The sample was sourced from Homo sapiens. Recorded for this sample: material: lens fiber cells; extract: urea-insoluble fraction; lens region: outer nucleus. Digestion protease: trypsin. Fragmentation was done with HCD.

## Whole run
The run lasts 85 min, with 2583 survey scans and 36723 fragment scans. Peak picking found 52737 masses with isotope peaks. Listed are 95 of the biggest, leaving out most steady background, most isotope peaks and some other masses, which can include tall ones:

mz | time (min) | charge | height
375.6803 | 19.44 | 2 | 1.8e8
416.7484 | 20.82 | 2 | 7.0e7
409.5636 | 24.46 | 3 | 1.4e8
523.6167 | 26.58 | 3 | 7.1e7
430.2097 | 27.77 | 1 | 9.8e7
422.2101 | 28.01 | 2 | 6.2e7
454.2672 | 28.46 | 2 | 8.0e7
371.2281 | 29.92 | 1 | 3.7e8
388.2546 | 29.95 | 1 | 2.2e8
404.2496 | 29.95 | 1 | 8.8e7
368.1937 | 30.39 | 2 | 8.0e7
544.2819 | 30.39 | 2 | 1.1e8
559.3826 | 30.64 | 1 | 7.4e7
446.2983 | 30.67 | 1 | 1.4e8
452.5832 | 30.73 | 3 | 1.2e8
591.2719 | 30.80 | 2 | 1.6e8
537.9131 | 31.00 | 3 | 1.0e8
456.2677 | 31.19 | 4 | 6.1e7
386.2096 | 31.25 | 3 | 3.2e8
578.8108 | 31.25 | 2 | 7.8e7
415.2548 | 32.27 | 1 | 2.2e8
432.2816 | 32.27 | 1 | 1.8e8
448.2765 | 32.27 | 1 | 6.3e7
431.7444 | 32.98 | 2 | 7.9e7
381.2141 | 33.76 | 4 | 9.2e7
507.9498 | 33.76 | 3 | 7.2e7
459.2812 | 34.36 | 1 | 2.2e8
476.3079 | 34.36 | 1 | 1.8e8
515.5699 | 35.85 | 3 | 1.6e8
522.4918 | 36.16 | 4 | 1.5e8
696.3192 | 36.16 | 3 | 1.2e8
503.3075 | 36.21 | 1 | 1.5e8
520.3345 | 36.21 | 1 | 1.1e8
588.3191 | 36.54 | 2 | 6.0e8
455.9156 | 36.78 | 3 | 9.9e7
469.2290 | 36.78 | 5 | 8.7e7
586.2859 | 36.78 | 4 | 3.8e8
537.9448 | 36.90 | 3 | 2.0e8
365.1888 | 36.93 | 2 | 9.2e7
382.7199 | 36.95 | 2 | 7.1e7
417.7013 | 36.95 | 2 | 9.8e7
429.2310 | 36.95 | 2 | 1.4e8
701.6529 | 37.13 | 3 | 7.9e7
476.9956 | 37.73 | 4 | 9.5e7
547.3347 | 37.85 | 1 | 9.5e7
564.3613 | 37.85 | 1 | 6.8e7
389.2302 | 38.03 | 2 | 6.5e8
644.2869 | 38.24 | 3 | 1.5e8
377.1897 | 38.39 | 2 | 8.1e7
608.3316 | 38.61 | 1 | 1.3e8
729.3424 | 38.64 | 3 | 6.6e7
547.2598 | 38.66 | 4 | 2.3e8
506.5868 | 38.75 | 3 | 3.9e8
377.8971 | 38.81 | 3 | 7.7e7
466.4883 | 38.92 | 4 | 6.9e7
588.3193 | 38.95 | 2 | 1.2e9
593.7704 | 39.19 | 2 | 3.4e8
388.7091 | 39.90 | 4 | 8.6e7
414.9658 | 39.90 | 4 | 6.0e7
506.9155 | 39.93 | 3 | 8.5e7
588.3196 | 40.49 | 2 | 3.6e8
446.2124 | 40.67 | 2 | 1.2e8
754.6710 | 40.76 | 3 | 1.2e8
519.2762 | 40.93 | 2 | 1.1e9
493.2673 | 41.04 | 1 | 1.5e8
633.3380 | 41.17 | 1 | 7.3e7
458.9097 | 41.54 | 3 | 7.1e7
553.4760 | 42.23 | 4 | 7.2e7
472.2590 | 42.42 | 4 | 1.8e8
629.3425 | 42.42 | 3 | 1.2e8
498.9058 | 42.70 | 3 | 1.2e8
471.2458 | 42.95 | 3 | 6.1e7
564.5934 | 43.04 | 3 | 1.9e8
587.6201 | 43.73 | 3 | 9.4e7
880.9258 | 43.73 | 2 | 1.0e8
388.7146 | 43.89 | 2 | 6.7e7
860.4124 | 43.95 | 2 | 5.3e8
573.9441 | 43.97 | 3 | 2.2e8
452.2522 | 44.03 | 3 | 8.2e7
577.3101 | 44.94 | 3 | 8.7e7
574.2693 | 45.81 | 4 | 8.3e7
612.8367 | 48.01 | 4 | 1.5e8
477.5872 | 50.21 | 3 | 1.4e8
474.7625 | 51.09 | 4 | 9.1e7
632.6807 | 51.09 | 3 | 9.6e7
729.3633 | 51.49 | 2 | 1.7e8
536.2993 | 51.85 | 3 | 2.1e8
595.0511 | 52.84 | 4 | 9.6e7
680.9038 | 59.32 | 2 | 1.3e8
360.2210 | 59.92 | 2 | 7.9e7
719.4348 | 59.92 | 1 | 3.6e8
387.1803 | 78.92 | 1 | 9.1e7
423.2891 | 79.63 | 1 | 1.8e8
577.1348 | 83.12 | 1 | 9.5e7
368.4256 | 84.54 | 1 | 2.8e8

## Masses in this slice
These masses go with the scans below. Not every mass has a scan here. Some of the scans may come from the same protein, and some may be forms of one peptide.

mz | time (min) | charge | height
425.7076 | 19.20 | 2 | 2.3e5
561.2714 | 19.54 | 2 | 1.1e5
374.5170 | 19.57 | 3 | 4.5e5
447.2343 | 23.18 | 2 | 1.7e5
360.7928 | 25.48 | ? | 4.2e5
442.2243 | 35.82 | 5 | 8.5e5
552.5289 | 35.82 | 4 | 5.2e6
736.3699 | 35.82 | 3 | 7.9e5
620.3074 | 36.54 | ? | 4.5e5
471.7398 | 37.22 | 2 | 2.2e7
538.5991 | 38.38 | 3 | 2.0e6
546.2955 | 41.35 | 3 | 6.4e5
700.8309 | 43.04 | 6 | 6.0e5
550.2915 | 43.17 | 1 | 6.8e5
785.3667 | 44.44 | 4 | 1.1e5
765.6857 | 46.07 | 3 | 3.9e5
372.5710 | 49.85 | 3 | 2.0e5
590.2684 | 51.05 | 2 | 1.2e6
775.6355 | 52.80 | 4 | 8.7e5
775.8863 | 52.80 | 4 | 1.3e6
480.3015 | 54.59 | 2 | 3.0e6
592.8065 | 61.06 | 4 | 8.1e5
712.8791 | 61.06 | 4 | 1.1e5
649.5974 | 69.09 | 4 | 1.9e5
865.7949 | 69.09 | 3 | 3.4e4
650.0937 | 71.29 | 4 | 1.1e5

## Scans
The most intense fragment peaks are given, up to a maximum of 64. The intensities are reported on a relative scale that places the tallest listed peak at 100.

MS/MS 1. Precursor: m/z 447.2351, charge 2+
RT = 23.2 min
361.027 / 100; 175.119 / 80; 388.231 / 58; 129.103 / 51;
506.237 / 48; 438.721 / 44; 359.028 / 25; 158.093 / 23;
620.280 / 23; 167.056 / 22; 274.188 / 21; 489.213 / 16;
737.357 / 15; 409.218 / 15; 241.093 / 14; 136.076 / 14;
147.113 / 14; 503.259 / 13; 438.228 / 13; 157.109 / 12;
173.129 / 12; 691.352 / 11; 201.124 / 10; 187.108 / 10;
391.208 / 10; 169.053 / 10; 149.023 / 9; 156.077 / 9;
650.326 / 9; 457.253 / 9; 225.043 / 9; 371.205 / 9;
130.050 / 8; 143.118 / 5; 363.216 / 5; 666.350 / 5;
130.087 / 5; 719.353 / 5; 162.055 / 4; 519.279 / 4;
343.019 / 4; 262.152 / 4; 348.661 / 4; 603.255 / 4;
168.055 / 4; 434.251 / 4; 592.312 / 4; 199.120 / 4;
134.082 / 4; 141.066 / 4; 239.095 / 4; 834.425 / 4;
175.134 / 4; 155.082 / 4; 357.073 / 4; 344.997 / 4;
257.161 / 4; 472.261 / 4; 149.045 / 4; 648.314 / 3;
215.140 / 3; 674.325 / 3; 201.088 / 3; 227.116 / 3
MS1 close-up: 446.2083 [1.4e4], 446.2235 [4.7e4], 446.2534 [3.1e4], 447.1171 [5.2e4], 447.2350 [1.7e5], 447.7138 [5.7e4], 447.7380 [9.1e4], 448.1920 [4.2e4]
Candidates, best first:
1. RSFDNVR - almost certain, 99%
Source protein: Beta-crystallin A3 (CRYBA1, P05813)
Annotation: y1-H2O 157.11, y1-NH3 158.09, y1 175.12, b2-NH3 227.12, y2-NH3 257.16, y2 274.19, a3 363.22, y3-NH3 371.21, y3 388.23, b3 391.21, p-H2O++ 438.23, p-NH3++ 438.72, b4-NH3 489.21, y4 503.26, b4 506.24, b5-NH3 603.26, b5 620.28, y5 650.33, a6 691.35, b6 719.35, y6 737.36

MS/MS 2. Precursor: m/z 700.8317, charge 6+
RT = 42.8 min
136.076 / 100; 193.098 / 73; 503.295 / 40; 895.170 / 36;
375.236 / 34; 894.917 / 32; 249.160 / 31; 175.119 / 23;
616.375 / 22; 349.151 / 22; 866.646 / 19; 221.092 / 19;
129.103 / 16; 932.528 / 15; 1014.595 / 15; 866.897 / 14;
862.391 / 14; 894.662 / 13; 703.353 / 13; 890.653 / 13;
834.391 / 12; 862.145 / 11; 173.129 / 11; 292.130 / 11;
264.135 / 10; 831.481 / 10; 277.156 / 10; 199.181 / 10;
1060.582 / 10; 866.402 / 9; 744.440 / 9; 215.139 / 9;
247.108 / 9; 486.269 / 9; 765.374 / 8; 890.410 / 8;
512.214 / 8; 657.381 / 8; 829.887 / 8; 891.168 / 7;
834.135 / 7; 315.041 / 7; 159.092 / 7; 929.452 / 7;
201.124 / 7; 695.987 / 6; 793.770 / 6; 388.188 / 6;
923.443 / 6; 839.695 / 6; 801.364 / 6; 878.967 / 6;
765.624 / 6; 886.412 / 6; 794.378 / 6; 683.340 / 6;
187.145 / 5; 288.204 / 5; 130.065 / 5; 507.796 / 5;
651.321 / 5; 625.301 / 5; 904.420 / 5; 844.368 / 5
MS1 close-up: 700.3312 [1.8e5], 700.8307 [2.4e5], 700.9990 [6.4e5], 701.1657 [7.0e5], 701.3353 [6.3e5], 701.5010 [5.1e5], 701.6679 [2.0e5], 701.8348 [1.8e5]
Candidates, best first: no confident match

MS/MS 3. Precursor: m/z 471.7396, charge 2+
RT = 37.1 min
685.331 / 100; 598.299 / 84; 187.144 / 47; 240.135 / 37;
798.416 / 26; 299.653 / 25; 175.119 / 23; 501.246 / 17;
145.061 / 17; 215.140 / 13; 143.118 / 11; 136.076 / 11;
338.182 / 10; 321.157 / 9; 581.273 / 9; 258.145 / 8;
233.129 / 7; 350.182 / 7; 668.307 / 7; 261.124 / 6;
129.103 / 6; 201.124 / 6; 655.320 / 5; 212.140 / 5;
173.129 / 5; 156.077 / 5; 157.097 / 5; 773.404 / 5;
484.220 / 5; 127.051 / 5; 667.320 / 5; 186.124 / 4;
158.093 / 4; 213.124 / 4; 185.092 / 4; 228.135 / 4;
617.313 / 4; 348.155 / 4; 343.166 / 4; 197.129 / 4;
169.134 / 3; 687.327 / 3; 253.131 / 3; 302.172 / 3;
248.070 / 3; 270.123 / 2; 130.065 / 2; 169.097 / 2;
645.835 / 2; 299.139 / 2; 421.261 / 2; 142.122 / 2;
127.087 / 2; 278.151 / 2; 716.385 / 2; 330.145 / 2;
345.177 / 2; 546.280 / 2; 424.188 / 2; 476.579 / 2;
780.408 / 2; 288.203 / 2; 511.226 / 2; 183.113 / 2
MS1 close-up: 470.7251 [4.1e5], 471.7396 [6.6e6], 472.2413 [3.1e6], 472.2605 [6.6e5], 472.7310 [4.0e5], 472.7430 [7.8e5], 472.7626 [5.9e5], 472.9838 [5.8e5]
Candidates, best first: no reliable match

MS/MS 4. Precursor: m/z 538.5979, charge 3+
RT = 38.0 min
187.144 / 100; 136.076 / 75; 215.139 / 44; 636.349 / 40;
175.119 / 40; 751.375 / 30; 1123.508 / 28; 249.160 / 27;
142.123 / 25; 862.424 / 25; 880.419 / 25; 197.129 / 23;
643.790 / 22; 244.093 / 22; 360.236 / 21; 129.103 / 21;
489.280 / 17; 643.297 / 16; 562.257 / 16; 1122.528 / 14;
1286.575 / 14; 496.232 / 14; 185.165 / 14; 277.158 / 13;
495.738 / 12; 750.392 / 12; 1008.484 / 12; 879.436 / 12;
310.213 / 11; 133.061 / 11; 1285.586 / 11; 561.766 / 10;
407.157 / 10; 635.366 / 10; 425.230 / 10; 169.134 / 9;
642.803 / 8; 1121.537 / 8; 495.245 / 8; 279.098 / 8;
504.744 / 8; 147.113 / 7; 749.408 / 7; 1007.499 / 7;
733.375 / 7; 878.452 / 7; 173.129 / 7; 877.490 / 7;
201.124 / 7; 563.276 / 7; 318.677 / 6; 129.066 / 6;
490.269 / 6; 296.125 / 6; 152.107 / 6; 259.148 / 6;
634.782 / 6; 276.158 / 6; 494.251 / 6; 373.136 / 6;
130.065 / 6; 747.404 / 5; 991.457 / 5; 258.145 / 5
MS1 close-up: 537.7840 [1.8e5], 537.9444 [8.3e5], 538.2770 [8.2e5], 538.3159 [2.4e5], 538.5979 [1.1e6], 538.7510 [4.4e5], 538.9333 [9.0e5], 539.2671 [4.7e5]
Candidates, best first:
1. ITIYDQEN(deam)FQ(deam)GKR - highly likely, 90%
2. ITIYDQ(deam)ENFQ(deam)GKR - less likely, 10%
Same sequence; the site is what is uncertain.
Source protein: Beta-crystallin A3 (CRYBA1, P05813)
Annotation for the leading candidate: immonium Y 136.08, y1 175.12, a2 187.14, b2-H2O 197.13, b2 215.14, internal-DQ 244.09, internal-IY-CO 249.16, internal-IY 277.16, internal-YD 279.10, b3-H2O 310.21, y5++ 318.68, y3 360.24, internal-DQE 373.14, internal-YDQ 407.16, y4 489.28, y8-H2O++ 495.74, y8-NH3++ 496.23, y8++ 504.74, y9++ 562.26, y10-H2O++ 634.78, y5 636.35, y10++ 643.79, y6 751.38, y7 880.42, y8-NH3 991.46, y8 1008.48, y9 1123.51, y10 1286.58

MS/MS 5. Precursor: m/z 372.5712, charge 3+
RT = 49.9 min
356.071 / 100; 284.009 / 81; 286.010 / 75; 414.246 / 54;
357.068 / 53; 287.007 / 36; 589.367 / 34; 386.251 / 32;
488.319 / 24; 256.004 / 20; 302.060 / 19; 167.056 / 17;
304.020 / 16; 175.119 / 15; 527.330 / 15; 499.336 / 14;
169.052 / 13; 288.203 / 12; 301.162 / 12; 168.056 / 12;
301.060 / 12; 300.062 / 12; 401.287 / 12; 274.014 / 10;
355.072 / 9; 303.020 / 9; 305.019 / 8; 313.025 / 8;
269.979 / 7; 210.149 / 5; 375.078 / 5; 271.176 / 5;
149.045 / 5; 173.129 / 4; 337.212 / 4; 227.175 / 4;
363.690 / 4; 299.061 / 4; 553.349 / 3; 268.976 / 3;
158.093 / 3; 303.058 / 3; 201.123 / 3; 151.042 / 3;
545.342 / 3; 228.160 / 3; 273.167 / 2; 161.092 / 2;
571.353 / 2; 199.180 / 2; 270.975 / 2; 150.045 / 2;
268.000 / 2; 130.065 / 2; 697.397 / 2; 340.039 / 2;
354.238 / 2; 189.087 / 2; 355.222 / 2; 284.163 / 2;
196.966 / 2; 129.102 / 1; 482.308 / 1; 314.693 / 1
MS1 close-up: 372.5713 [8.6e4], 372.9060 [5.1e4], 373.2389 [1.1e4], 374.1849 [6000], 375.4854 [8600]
Candidates, best first:
1. RGSLITSLLR - almost certain, 99%
Source protein: Quinone oxidoreductase PIG3 (TP53I3, Q53FA7)
Annotation: y1-NH3 158.09, y1 175.12, y2-NH3 271.18, a3 273.17, y2 288.20, b3 301.16, b6++ 314.69, a4 386.25, y3 401.29, b4 414.25, y4 488.32, a5 499.34, b5 527.33, y5-H2O 571.35, y5 589.37, b7-H2O 697.40

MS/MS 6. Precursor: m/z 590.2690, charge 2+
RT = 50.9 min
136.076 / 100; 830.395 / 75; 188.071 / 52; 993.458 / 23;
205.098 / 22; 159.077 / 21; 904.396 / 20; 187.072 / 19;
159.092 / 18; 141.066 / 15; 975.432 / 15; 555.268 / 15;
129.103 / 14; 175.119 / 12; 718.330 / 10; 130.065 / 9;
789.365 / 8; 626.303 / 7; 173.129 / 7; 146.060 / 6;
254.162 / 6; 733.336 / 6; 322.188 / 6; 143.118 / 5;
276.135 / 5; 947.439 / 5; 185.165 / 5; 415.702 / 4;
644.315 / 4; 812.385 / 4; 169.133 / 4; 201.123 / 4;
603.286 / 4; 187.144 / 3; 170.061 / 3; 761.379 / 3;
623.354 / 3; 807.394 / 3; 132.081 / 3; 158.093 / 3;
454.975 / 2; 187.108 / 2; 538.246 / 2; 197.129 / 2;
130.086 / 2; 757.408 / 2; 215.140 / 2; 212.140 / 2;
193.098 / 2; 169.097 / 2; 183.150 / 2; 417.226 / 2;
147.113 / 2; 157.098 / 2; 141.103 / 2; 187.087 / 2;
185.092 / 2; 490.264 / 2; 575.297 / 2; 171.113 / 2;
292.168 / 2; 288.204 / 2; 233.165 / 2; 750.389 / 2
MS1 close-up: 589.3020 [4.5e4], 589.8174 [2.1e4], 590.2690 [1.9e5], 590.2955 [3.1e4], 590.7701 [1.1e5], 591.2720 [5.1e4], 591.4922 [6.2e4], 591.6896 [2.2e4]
Candidates, best first:
1. GEYPRWDAW - almost certain, 99%
Source protein: Beta-crystallin A3 (CRYBA1, P05813)
Annotation: immonium Y 136.08, a2 159.08, immonium W 159.09, b2 187.07, y1-H2O 187.09, y1 205.10, internal-PR 254.16, y2 276.14, y6++ 415.70, internal-YPR 417.23, internal-PRWD 555.27, a5 575.30, b5 603.29, internal-PRWDA 626.30, y5 733.34, a6 761.38, b6 789.37, y6-H2O 812.39, y6 830.40, b7 904.40, a8 947.44, b8 975.43, y7 993.46

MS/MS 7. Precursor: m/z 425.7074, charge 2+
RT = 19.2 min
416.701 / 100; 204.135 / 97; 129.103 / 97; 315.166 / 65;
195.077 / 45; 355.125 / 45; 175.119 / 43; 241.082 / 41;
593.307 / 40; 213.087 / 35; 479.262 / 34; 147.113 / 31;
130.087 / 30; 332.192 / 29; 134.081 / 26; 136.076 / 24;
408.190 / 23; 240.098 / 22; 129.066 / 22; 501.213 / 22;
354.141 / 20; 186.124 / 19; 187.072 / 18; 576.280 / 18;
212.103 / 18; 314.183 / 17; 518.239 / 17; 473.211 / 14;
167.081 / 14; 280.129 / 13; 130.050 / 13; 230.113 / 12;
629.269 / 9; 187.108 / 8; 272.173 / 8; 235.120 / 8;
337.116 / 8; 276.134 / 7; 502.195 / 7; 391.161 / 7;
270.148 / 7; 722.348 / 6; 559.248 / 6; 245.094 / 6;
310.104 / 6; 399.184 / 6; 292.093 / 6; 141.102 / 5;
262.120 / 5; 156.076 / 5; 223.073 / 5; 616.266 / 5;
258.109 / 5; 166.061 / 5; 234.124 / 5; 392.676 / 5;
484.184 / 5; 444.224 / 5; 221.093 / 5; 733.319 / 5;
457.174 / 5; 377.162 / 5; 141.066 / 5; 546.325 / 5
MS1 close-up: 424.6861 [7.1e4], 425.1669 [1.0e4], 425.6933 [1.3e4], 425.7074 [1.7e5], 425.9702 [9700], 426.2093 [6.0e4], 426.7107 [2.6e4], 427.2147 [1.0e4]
Candidates, best first:
1. QENFQGK - almost certain, 99%
Source protein: Beta-crystallin A3 (CRYBA1, P05813)
Annotation: y1-H2O 129.10, y1-NH3 130.09, y1 147.11, y2-H2O 186.12, y2-NH3 187.11, y2 204.14, a2 230.11, internal-NF-CO 234.12, b2-H2O 240.10, b2-NH3 241.08, b2 258.11, internal-NF 262.12, internal-FQ 276.13, y3-H2O 314.18, y3-NH3 315.17, y3 332.19, b3-H2O 354.14, b3-NH3 355.13, internal-ENF 391.16, p-H2O++ 416.70, y4 479.26, b4-H2O 501.21, b4-NH3 502.20, y5-NH3 576.28, y5 593.31, b5-H2O 629.27, y6 722.35

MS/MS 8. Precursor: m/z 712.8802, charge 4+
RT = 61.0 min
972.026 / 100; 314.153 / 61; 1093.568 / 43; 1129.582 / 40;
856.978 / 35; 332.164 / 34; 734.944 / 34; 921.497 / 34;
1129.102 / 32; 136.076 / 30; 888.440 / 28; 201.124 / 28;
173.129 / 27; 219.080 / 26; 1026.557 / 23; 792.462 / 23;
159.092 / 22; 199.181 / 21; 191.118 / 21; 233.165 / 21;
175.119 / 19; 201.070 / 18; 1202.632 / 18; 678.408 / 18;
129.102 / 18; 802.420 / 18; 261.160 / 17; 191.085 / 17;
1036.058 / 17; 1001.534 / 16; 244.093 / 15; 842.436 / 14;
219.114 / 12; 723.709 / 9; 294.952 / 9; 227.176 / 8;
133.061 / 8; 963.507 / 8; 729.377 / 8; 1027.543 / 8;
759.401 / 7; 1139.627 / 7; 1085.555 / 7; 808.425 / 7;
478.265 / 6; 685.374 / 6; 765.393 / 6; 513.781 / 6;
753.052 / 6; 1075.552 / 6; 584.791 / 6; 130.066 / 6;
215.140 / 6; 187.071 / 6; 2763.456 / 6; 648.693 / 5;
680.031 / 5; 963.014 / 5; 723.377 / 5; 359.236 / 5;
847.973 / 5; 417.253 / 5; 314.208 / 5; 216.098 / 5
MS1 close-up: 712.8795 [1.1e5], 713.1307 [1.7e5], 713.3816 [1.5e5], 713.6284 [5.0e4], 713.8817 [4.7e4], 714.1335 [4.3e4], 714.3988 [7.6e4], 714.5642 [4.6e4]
Candidates, best first:
1. MSLIFAN(deam)QTEEDILVRKELEEIAR - highly likely, 95%
Source protein: NADH-cytochrome b5 reductase 2 (CYB5R2, Q6BCY4)
Annotation: internal-SL-CO 173.13, y1 175.12, internal-AN(deam) 187.07, a2 191.09, internal-FA-CO 191.12, internal-LI-CO 199.18, b2-H2O 201.07, internal-SL 201.12, internal-N(deam)Q-CO 216.10, b2 219.08, internal-FA 219.11, internal-LI 227.18, internal-IF-CO 233.17, internal-N(deam)Q 244.09, internal-IF 261.16, b3-H2O 314.15, internal-SLI 314.21, b3 332.16, y3 359.24, y11++ 678.41, y18+++ 729.38, y12++ 734.94, y19+++ 753.05, y13++ 792.46, y7-NH3 842.44, y14-H2O++ 847.97, y14++ 856.98, b8-H2O 888.44, y15++ 921.50, y16-H2O++ 963.01, y16-NH3++ 963.51, y16++ 972.03, y17-NH3++ 1027.54, y17++ 1036.06, y18++ 1093.57, y19++ 1129.10, y20++ 1202.63

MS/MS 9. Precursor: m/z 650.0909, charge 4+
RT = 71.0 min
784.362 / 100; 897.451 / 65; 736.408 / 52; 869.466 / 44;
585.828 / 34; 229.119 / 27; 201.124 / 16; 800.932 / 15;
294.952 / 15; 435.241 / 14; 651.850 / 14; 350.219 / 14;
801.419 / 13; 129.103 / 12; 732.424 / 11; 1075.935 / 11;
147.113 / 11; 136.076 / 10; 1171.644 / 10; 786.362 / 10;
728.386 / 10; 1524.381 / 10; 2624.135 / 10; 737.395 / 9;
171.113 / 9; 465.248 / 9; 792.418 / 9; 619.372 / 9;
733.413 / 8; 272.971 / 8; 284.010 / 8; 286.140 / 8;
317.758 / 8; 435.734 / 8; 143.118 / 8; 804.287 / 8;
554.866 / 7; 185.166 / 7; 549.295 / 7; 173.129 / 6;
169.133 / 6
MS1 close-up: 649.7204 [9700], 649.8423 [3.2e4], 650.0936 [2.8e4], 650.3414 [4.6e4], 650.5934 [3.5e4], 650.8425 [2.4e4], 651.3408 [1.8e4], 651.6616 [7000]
Candidates, best first:
1. VIHDN(deam)FGIVEGLMTTVHAITATQ(deam)K - more likely than not, 75%
2. VIHDN(deam)FGIVEGLMTTVHAITATQK isolated at M+1 - less likely, 10%
Either deamidation, or the instrument picked a heavier isotope.
Source protein: Glyceraldehyde-3-phosphate dehydrogenase (GAPDH, P04406)
Annotation for the leading candidate: y1-H2O 129.10, internal-GI-CO 143.12, y1 147.11, internal-GI 171.11, internal-TV-CO 173.13, a2 185.17, internal-TV 201.12, internal-VE 229.12, internal-VEG 286.14, b3 350.22, y8++ 435.73, b4 465.25, y5 549.30, y12++ 651.85, y14-NH3++ 728.39, y7 733.41, b7 784.36, y15-H2O++ 792.42, y15++ 801.42, b8 897.45, y11 1171.64

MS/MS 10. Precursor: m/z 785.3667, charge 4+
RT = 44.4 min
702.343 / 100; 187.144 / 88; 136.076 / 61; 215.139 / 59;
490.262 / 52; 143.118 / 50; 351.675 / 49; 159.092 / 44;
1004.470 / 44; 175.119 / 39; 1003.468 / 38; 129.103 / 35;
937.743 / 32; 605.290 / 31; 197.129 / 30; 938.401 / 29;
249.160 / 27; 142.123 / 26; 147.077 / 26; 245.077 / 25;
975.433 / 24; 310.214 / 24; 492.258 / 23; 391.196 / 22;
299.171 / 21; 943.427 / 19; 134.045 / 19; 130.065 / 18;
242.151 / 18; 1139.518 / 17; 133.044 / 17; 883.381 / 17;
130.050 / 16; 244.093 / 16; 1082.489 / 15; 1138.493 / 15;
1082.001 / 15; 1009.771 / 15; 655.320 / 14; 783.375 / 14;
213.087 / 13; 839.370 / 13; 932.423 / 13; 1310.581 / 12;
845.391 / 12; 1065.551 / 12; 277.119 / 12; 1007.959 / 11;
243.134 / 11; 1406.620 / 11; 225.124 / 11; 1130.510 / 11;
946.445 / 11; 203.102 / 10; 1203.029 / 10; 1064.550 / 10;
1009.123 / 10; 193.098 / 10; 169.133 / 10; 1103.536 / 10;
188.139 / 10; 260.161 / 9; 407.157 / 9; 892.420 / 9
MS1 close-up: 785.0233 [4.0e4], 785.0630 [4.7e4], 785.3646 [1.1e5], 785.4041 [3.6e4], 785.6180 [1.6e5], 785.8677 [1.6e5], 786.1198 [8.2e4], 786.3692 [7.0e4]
Candidates, best first:
1. ITIYDQENFQ(deam)GKRMEFTSSC(cam)PN(deam)VSER - about even, 60%
2. ITIYDQENFQGKRMEFTSSC(cam)PN(deam)VSER isolated at M+1 - less likely, 20%
3. ITIYDQEN(deam)FQGKRMEFTSSC(cam)PN(deam)VSER - less likely, 15%
Source protein: Beta-crystallin A3 (CRYBA1, P05813)
Annotation for the leading candidate: immonium C(cam) 133.04, immonium Y 136.08, y1 175.12, a2 187.14, b2-H2O 197.13, internal-PN(deam) 213.09, b2 215.14, internal-DQ 244.09, internal-FQ(deam) 277.12, b3-H2O 310.21, y6++ 351.68, y3 391.20, internal-YDQ 407.16, y4 490.26, y5 605.29, y6 702.34, b21+++ 845.39, y22+++ 883.38, y23+++ 937.74, y16++ 943.43, y24+++ 975.43, y17++ 1007.96, y25+++ 1009.12, b19-NH3++ 1130.51, y19++ 1138.49, y20++ 1203.03, b11 1310.58

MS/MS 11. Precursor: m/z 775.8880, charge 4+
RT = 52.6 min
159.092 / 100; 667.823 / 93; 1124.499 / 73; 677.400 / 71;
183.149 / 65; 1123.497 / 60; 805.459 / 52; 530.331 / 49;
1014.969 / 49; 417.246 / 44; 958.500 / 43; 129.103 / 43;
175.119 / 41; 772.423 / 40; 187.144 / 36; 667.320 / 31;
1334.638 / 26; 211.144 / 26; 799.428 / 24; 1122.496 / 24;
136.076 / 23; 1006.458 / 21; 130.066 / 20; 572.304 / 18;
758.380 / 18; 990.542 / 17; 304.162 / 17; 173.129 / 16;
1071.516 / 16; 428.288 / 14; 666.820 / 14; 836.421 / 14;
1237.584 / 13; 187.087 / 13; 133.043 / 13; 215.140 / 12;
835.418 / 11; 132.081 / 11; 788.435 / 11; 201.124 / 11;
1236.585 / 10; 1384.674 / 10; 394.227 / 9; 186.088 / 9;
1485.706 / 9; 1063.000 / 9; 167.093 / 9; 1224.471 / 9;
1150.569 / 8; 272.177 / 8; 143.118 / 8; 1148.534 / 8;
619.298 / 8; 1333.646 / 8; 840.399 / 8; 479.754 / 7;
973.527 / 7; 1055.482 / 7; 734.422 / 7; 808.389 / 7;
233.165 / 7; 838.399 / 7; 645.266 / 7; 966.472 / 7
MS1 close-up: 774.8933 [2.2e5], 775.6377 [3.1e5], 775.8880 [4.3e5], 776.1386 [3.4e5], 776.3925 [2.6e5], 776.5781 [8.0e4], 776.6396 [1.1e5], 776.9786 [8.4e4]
Candidates, best first: unidentified

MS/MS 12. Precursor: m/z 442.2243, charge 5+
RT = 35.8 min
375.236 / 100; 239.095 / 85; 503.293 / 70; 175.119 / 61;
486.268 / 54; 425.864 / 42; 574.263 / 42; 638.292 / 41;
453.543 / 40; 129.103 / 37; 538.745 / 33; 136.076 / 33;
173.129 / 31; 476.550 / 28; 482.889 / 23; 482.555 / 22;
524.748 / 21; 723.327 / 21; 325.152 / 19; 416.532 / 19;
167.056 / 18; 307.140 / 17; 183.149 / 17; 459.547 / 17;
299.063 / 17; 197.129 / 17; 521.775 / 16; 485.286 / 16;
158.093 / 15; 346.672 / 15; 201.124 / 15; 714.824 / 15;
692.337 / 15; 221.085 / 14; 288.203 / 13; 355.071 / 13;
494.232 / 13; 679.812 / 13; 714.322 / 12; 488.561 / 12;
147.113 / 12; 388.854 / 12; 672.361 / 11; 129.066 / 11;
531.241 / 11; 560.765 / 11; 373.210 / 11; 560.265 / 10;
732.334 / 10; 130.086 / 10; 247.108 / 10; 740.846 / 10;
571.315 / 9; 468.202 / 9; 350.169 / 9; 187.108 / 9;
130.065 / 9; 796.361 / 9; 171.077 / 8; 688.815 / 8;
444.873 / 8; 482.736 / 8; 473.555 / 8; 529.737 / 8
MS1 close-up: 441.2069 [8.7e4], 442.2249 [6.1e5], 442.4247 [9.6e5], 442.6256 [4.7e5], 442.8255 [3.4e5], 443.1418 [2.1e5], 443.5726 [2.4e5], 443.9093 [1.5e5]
Candidates, best first:
1. HWREWGSHAQTSQIQSIR - almost certain, 99%
Source protein: Beta-crystallin A3 (CRYBA1, P05813)
Annotation: y1-NH3 158.09, internal-SI-CO 173.13, y1 175.12, internal-SI 201.12, y2 288.20, y3 375.24, b10+++ 425.86, b11+++ 459.55, internal-WGSH 468.20, y4-H2O 485.29, y4-NH3 486.27, b12+++ 488.56, y4 503.29, b8-H2O++ 529.74, b13+++ 531.24, b8++ 538.75, b9++ 574.26, b10++ 638.29, b11-H2O++ 679.81, b11++ 688.82, b12-H2O++ 723.33, b12++ 732.33, b13++ 796.36

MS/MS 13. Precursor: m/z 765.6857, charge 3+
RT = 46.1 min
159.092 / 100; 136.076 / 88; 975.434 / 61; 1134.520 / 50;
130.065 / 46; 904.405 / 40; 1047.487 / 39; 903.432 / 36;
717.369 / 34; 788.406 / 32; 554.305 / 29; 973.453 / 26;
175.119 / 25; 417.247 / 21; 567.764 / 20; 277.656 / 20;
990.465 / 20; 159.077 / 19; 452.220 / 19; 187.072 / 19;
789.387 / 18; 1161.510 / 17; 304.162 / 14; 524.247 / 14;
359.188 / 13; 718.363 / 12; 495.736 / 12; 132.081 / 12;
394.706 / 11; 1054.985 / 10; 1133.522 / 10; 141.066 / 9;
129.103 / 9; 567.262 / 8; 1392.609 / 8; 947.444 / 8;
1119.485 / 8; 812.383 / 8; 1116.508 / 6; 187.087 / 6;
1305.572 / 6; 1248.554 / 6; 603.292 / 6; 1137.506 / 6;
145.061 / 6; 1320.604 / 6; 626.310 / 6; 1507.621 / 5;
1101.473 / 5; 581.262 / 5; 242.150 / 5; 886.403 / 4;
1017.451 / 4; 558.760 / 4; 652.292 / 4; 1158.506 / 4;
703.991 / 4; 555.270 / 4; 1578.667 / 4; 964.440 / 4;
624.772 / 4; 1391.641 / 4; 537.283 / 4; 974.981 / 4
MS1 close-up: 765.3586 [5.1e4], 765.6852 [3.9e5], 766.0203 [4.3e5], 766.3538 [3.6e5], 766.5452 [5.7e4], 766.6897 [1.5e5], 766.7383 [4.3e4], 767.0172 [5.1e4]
Compared with scan 6, the neutral mass is about 1115.51 Da heavier. The peaks in common include that scan's b2, b5, b7 and b8. Shifted by that mass, divided by the ion's charge: scan 6's y1 to 1320.60 (y11 here), y2 to 1391.64 (y12 here), y6++ to 973.45 (y16++ here).
Candidates, best first:
1. GEYPRWDAWSGSN(deam)AYHIER - almost certain, 99%
Source protein: Beta-crystallin A3 (CRYBA1, P05813)
Annotation: immonium Y 136.08, internal-SG 145.06, a2 159.08, immonium W 159.09, y1 175.12, b2 187.07, y4++ 277.66, y2 304.16, y5++ 359.19, y6++ 394.71, y3 417.25, y7++ 452.22, y8++ 495.74, y9++ 524.25, y4-NH3 537.28, y4 554.31, internal-PRWD 555.27, y10-H2O++ 558.76, y10++ 567.76, b9++ 581.26, b5 603.29, b10++ 624.77, internal-PRWDA 626.31, y11-NH3++ 652.29, y5 717.37, y6 788.41, internal-PRWDAW 812.38, y7-NH3 886.40, y7 903.43, b7 904.41, a8 947.44, y16-H2O++ 964.44, y16++ 973.45, b8 975.43, y8 990.47, y9 1047.49, y17++ 1054.99, y10-H2O 1116.51, a9 1133.52, y10 1134.52, b9 1161.51, b10 1248.55, b11 1305.57, y11 1320.60, y12 1391.64, b12 1392.61, b13 1507.62, b14 1578.67

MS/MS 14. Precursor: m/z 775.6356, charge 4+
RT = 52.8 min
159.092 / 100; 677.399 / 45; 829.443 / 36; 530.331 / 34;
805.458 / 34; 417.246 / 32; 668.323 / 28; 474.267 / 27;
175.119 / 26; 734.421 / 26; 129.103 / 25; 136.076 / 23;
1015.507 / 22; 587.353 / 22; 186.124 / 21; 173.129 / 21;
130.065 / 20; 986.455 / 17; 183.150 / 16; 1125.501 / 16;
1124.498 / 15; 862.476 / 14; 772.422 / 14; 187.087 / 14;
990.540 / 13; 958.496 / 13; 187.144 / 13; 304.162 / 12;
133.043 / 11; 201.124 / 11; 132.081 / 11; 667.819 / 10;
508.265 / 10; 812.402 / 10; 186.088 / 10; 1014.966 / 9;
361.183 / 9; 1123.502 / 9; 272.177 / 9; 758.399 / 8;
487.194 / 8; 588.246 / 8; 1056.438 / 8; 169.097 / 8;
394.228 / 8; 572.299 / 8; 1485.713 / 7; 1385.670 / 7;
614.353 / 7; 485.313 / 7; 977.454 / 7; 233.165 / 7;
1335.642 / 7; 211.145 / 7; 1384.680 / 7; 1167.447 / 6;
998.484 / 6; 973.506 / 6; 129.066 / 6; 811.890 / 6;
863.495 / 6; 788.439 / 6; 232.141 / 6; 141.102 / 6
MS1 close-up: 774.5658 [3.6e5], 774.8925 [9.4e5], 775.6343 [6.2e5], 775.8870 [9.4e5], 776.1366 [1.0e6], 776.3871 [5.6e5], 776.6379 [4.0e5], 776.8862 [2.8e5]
Candidates, best first:
1. SLK(cam)VESGAWIGYEHTSFC(cam)GQQFILER - about even, 50%
2. (cam)-SLKVESGAWIGYEHTSFC(cam)GQQFILER - less likely, 20%
Same sequence; the site is what is uncertain.
Source protein: Beta-crystallin A3 (CRYBA1, P05813), if the peptide is right
Annotation for the leading candidate: internal-GA 129.07, immonium C(cam) 133.04, immonium Y 136.08, immonium W 159.09, a2 173.13, y1 175.12, internal-GQ 186.09, b2 201.12, y2 304.16, y6-H2O++ 394.23, y3 417.25, b4 485.31, internal-GYEH 487.19, b9++ 508.27, y4 530.33, b5 614.35, y5 677.40, b7 758.40, y6-NH3 788.44, y6 805.46, y13++ 811.89, b8 829.44, y8-NH3 973.51, y16-H2O++ 977.45, y16++ 986.46, y8 990.54, y11 1384.68, y12 1485.71

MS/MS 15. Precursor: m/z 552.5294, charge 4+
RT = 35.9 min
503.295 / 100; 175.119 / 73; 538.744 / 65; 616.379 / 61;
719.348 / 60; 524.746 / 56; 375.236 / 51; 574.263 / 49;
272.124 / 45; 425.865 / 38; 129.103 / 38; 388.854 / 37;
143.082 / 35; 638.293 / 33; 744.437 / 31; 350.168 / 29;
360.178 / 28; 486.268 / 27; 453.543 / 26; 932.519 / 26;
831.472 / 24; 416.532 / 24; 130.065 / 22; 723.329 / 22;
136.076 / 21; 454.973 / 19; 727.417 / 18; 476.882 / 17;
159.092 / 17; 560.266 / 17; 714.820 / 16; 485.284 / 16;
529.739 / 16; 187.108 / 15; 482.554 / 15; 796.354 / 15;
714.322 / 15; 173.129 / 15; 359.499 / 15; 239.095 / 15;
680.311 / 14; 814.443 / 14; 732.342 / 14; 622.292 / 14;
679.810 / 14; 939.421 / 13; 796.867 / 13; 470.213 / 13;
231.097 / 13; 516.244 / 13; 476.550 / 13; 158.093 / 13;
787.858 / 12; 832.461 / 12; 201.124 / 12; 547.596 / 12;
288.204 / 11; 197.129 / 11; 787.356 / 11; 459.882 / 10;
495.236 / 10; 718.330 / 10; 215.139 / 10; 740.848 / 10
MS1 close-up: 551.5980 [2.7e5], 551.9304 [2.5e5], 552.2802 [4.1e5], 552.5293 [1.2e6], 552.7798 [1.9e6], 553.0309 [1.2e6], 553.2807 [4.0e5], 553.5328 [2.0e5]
The same neutral mass as scan 12, in a different charge state and at about the same time. Shared peaks include that scan's b8++, b9++, b10++, b10+++, y1, y2, y3 and y4.
Candidates, best first:
1. HWREWGSHAQTSQIQSIR - almost certain, 99%
Source protein: Beta-crystallin A3 (CRYBA1, P05813)
Annotation: y1-NH3 158.09, immonium W 159.09, internal-SI-CO 173.13, y1 175.12, internal-SI 201.12, y2 288.20, b8+++ 359.50, y3 375.24, b10+++ 425.87, b7++ 470.21, y4-H2O 485.28, y4-NH3 486.27, y4 503.30, b8-H2O++ 529.74, b8++ 538.74, b9++ 574.26, y5 616.38, b10++ 638.29, b11-H2O++ 679.81, b11-NH3++ 680.31, b12-H2O++ 723.33, y6-NH3 727.42, y6 744.44, b13-H2O++ 787.36, b13-H2O++ M+1 787.86, y7-NH3 814.44, y7 831.47, y8 932.52, b7 939.42

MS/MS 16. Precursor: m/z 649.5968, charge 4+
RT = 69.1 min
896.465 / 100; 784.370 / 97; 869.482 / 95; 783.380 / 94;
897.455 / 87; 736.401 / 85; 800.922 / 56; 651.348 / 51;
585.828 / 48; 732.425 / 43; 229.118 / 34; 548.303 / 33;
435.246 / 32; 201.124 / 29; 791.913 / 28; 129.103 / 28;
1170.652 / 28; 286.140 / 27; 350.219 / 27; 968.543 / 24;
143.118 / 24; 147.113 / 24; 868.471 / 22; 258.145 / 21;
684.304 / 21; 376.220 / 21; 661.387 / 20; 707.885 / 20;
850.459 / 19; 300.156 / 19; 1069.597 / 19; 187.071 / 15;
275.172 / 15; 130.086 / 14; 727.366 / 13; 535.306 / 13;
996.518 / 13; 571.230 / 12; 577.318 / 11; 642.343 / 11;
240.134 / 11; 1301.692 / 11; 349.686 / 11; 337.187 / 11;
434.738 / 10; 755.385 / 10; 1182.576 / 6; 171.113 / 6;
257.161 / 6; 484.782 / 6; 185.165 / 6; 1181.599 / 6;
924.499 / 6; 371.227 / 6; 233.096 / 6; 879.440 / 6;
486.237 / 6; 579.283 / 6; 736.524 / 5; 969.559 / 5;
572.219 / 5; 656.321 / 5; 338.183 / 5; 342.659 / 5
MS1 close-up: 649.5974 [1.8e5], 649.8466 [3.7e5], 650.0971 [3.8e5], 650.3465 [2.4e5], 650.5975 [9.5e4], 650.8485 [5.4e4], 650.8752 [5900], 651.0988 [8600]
Candidates, best first:
1. VIHDNFGIVEGLMTTVHAITATQK - almost certain, 99%
Source protein: Glyceraldehyde-3-phosphate dehydrogenase (GAPDH, P04406)
Annotation: y1-H2O 129.10, y1-NH3 130.09, internal-GI-CO 143.12, y1 147.11, internal-GI 171.11, a2 185.17, internal-EG 187.07, internal-TV 201.12, internal-VE 229.12, internal-MT 233.10, y2-H2O 257.16, y2-NH3 258.15, y2 275.17, internal-VEG 286.14, internal-EGL 300.16, internal-TVH 338.18, b3 350.22, y3 376.22, y8++ 435.25, y9++ 484.78, y10++ 535.31, y5 548.30, y11-NH3++ 577.32, b5 579.28, y11++ 585.83, y12-H2O++ 642.34, y12++ 651.35, y6 661.39, y13++ 707.89, y7 732.43, y14++ 736.40, b14-NH3++ 755.39, b7 783.38, y15-H2O++ 791.91, y15++ 800.92, y16++ 850.46, a8 868.47, y8 869.48, b8-NH3 879.44, b8 896.47, y9 968.54, y10 1069.60, y11 1170.65, b11 1181.60, y12 1301.69

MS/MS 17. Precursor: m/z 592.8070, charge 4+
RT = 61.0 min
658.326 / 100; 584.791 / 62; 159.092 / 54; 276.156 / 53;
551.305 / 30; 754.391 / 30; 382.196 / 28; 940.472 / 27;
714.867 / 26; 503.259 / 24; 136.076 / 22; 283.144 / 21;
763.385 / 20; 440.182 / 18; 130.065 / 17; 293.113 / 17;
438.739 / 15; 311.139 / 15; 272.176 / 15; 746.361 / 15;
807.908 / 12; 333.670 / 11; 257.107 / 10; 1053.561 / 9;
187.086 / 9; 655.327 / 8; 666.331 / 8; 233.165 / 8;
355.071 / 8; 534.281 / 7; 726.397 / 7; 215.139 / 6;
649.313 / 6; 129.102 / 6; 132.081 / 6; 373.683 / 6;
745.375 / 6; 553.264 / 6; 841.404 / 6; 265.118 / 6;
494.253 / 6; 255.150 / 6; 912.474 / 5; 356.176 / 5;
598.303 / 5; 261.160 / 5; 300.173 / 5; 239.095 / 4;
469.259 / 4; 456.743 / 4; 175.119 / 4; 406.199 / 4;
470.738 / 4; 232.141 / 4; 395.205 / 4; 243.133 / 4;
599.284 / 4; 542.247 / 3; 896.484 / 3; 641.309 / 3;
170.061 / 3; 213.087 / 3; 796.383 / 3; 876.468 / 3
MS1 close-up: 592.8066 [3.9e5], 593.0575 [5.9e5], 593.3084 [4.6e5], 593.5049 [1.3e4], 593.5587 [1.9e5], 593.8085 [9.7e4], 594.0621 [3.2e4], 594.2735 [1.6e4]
Candidates, best first: none found

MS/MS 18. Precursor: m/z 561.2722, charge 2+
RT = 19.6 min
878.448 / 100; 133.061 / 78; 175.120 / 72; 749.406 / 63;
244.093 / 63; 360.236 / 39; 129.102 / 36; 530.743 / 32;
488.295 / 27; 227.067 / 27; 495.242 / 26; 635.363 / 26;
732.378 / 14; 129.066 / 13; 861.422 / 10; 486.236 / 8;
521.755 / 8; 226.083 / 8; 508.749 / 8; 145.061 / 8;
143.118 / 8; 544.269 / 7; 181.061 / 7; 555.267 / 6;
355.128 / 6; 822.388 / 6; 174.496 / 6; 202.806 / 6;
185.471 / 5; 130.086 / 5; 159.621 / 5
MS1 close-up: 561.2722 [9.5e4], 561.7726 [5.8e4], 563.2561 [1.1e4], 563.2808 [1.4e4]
Candidates, best first:
1. DQENFQGKR - almost certain, 99%
Source protein: Beta-crystallin A3 (CRYBA1, P05813)
Annotation: y1 175.12, b2-H2O 226.08, b2-NH3 227.07, b2 244.09, b3-H2O 355.13, y3 360.24, y4 488.30, y8-NH3++ 495.24, y5 635.36, y6-NH3 732.38, y6 749.41, y7-NH3 861.42, y7 878.45

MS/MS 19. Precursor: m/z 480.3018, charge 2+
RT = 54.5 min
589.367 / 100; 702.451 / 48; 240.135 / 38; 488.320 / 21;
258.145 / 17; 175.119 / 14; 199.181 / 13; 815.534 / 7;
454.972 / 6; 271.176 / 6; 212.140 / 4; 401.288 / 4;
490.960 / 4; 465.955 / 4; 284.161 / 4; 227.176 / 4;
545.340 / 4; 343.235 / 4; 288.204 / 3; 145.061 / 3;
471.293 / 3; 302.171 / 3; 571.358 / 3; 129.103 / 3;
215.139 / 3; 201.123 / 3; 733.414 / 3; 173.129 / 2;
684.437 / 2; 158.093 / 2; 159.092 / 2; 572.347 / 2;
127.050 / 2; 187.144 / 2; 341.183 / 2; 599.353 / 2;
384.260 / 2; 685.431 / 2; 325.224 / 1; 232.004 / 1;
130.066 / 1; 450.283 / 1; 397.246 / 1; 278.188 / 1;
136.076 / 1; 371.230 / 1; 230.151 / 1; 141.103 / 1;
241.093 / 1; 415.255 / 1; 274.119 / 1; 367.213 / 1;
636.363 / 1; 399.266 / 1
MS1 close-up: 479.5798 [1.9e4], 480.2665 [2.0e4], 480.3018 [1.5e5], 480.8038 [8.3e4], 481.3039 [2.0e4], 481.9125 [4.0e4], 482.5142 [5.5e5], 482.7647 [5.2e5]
Against scan 5, the neutral mass is about 156.10 Da lighter. Recurring here: scan 5's y1, y2, y3, y4 and y5. Shifted by that mass: that scan's b3 to 145.06 (b2 here), b4 to 258.15 (b3 here), b5 to 371.23 (b4 here).
Candidates, best first:
1. GSLITSLLR - almost certain, 99%
Source protein: Quinone oxidoreductase PIG3 (TP53I3, Q53FA7)
Annotation: b2-H2O 127.05, b2 145.06, y1-NH3 158.09, internal-SL-CO 173.13, y1 175.12, internal-IT-CO 187.14, internal-LI-CO 199.18, internal-SL 201.12, internal-IT 215.14, internal-LI 227.18, a3 230.15, b3-H2O 240.14, b3 258.15, y2-NH3 271.18, internal-ITS-H2O 284.16, y2 288.20, internal-ITS 302.17, a4 343.24, b4 371.23, y3-NH3 384.26, y7-H2O++ 399.27, y3 401.29, internal-SLIT 415.26, p-H2O++ 471.29, y4 488.32, y5-H2O 571.36, y5-NH3 572.35, y5 589.37, y6-H2O 684.44, y6-NH3 685.43, y6 702.45, y7 815.53

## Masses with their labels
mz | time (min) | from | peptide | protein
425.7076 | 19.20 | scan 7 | QENFQGK | CRYBA1
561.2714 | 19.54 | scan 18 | DQENFQGKR | CRYBA1
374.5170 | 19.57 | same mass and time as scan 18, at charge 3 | DQENFQGKR | CRYBA1
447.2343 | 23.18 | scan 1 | RSFDNVR | CRYBA1
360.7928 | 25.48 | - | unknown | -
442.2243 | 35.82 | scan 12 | HWREWGSHAQTSQIQSIR | CRYBA1
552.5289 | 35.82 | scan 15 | HWREWGSHAQTSQIQSIR | CRYBA1
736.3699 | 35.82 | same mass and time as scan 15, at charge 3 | HWREWGSHAQTSQIQSIR | CRYBA1
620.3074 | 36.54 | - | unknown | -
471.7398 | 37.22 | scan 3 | unknown | -
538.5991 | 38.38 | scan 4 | ITIYDQEN(deam)FQ(deam)GKR (site uncertain) | CRYBA1
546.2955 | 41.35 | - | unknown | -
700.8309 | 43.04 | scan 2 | unknown | -
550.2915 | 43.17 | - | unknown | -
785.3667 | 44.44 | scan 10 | ITIYDQENFQ(deam)GKRMEFTSSC(cam)PN(deam)VSER (modification uncertain) | CRYBA1
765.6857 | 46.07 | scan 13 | GEYPRWDAWSGSN(deam)AYHIER | CRYBA1
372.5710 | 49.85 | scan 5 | RGSLITSLLR | TP53I3
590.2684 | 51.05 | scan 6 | GEYPRWDAW | CRYBA1
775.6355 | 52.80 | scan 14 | SLK(cam)VESGAWIGYEHTSFC(cam)GQQFILER (only a guess) | CRYBA1, if the peptide is right
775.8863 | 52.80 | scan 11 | unknown | -
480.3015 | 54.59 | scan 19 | GSLITSLLR | TP53I3
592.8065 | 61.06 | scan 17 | unknown | -
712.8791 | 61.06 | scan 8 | MSLIFAN(deam)QTEEDILVRKELEEIAR | CYB5R2
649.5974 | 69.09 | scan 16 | VIHDNFGIVEGLMTTVHAITATQK | GAPDH
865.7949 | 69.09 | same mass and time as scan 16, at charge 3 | VIHDNFGIVEGLMTTVHAITATQK | GAPDH
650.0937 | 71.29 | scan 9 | VIHDN(deam)FGIVEGLMTTVHAITATQ(deam)K (uncertain) | GAPDH

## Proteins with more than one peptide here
- Scans 1, 4, 6, 7, 10, 12, 13, 15 and 18: 8 peptides of Beta-crystallin A3 (CRYBA1, P05813). These scans cover residues 33-64, 91-109 and 194-211 of its 215 residues. Scan 14 may belong here too.
- Scans 5 and 19: 2 peptides of Quinone oxidoreductase PIG3 (TP53I3, Q53FA7). These scans cover residues 258-267 of its 332 residues.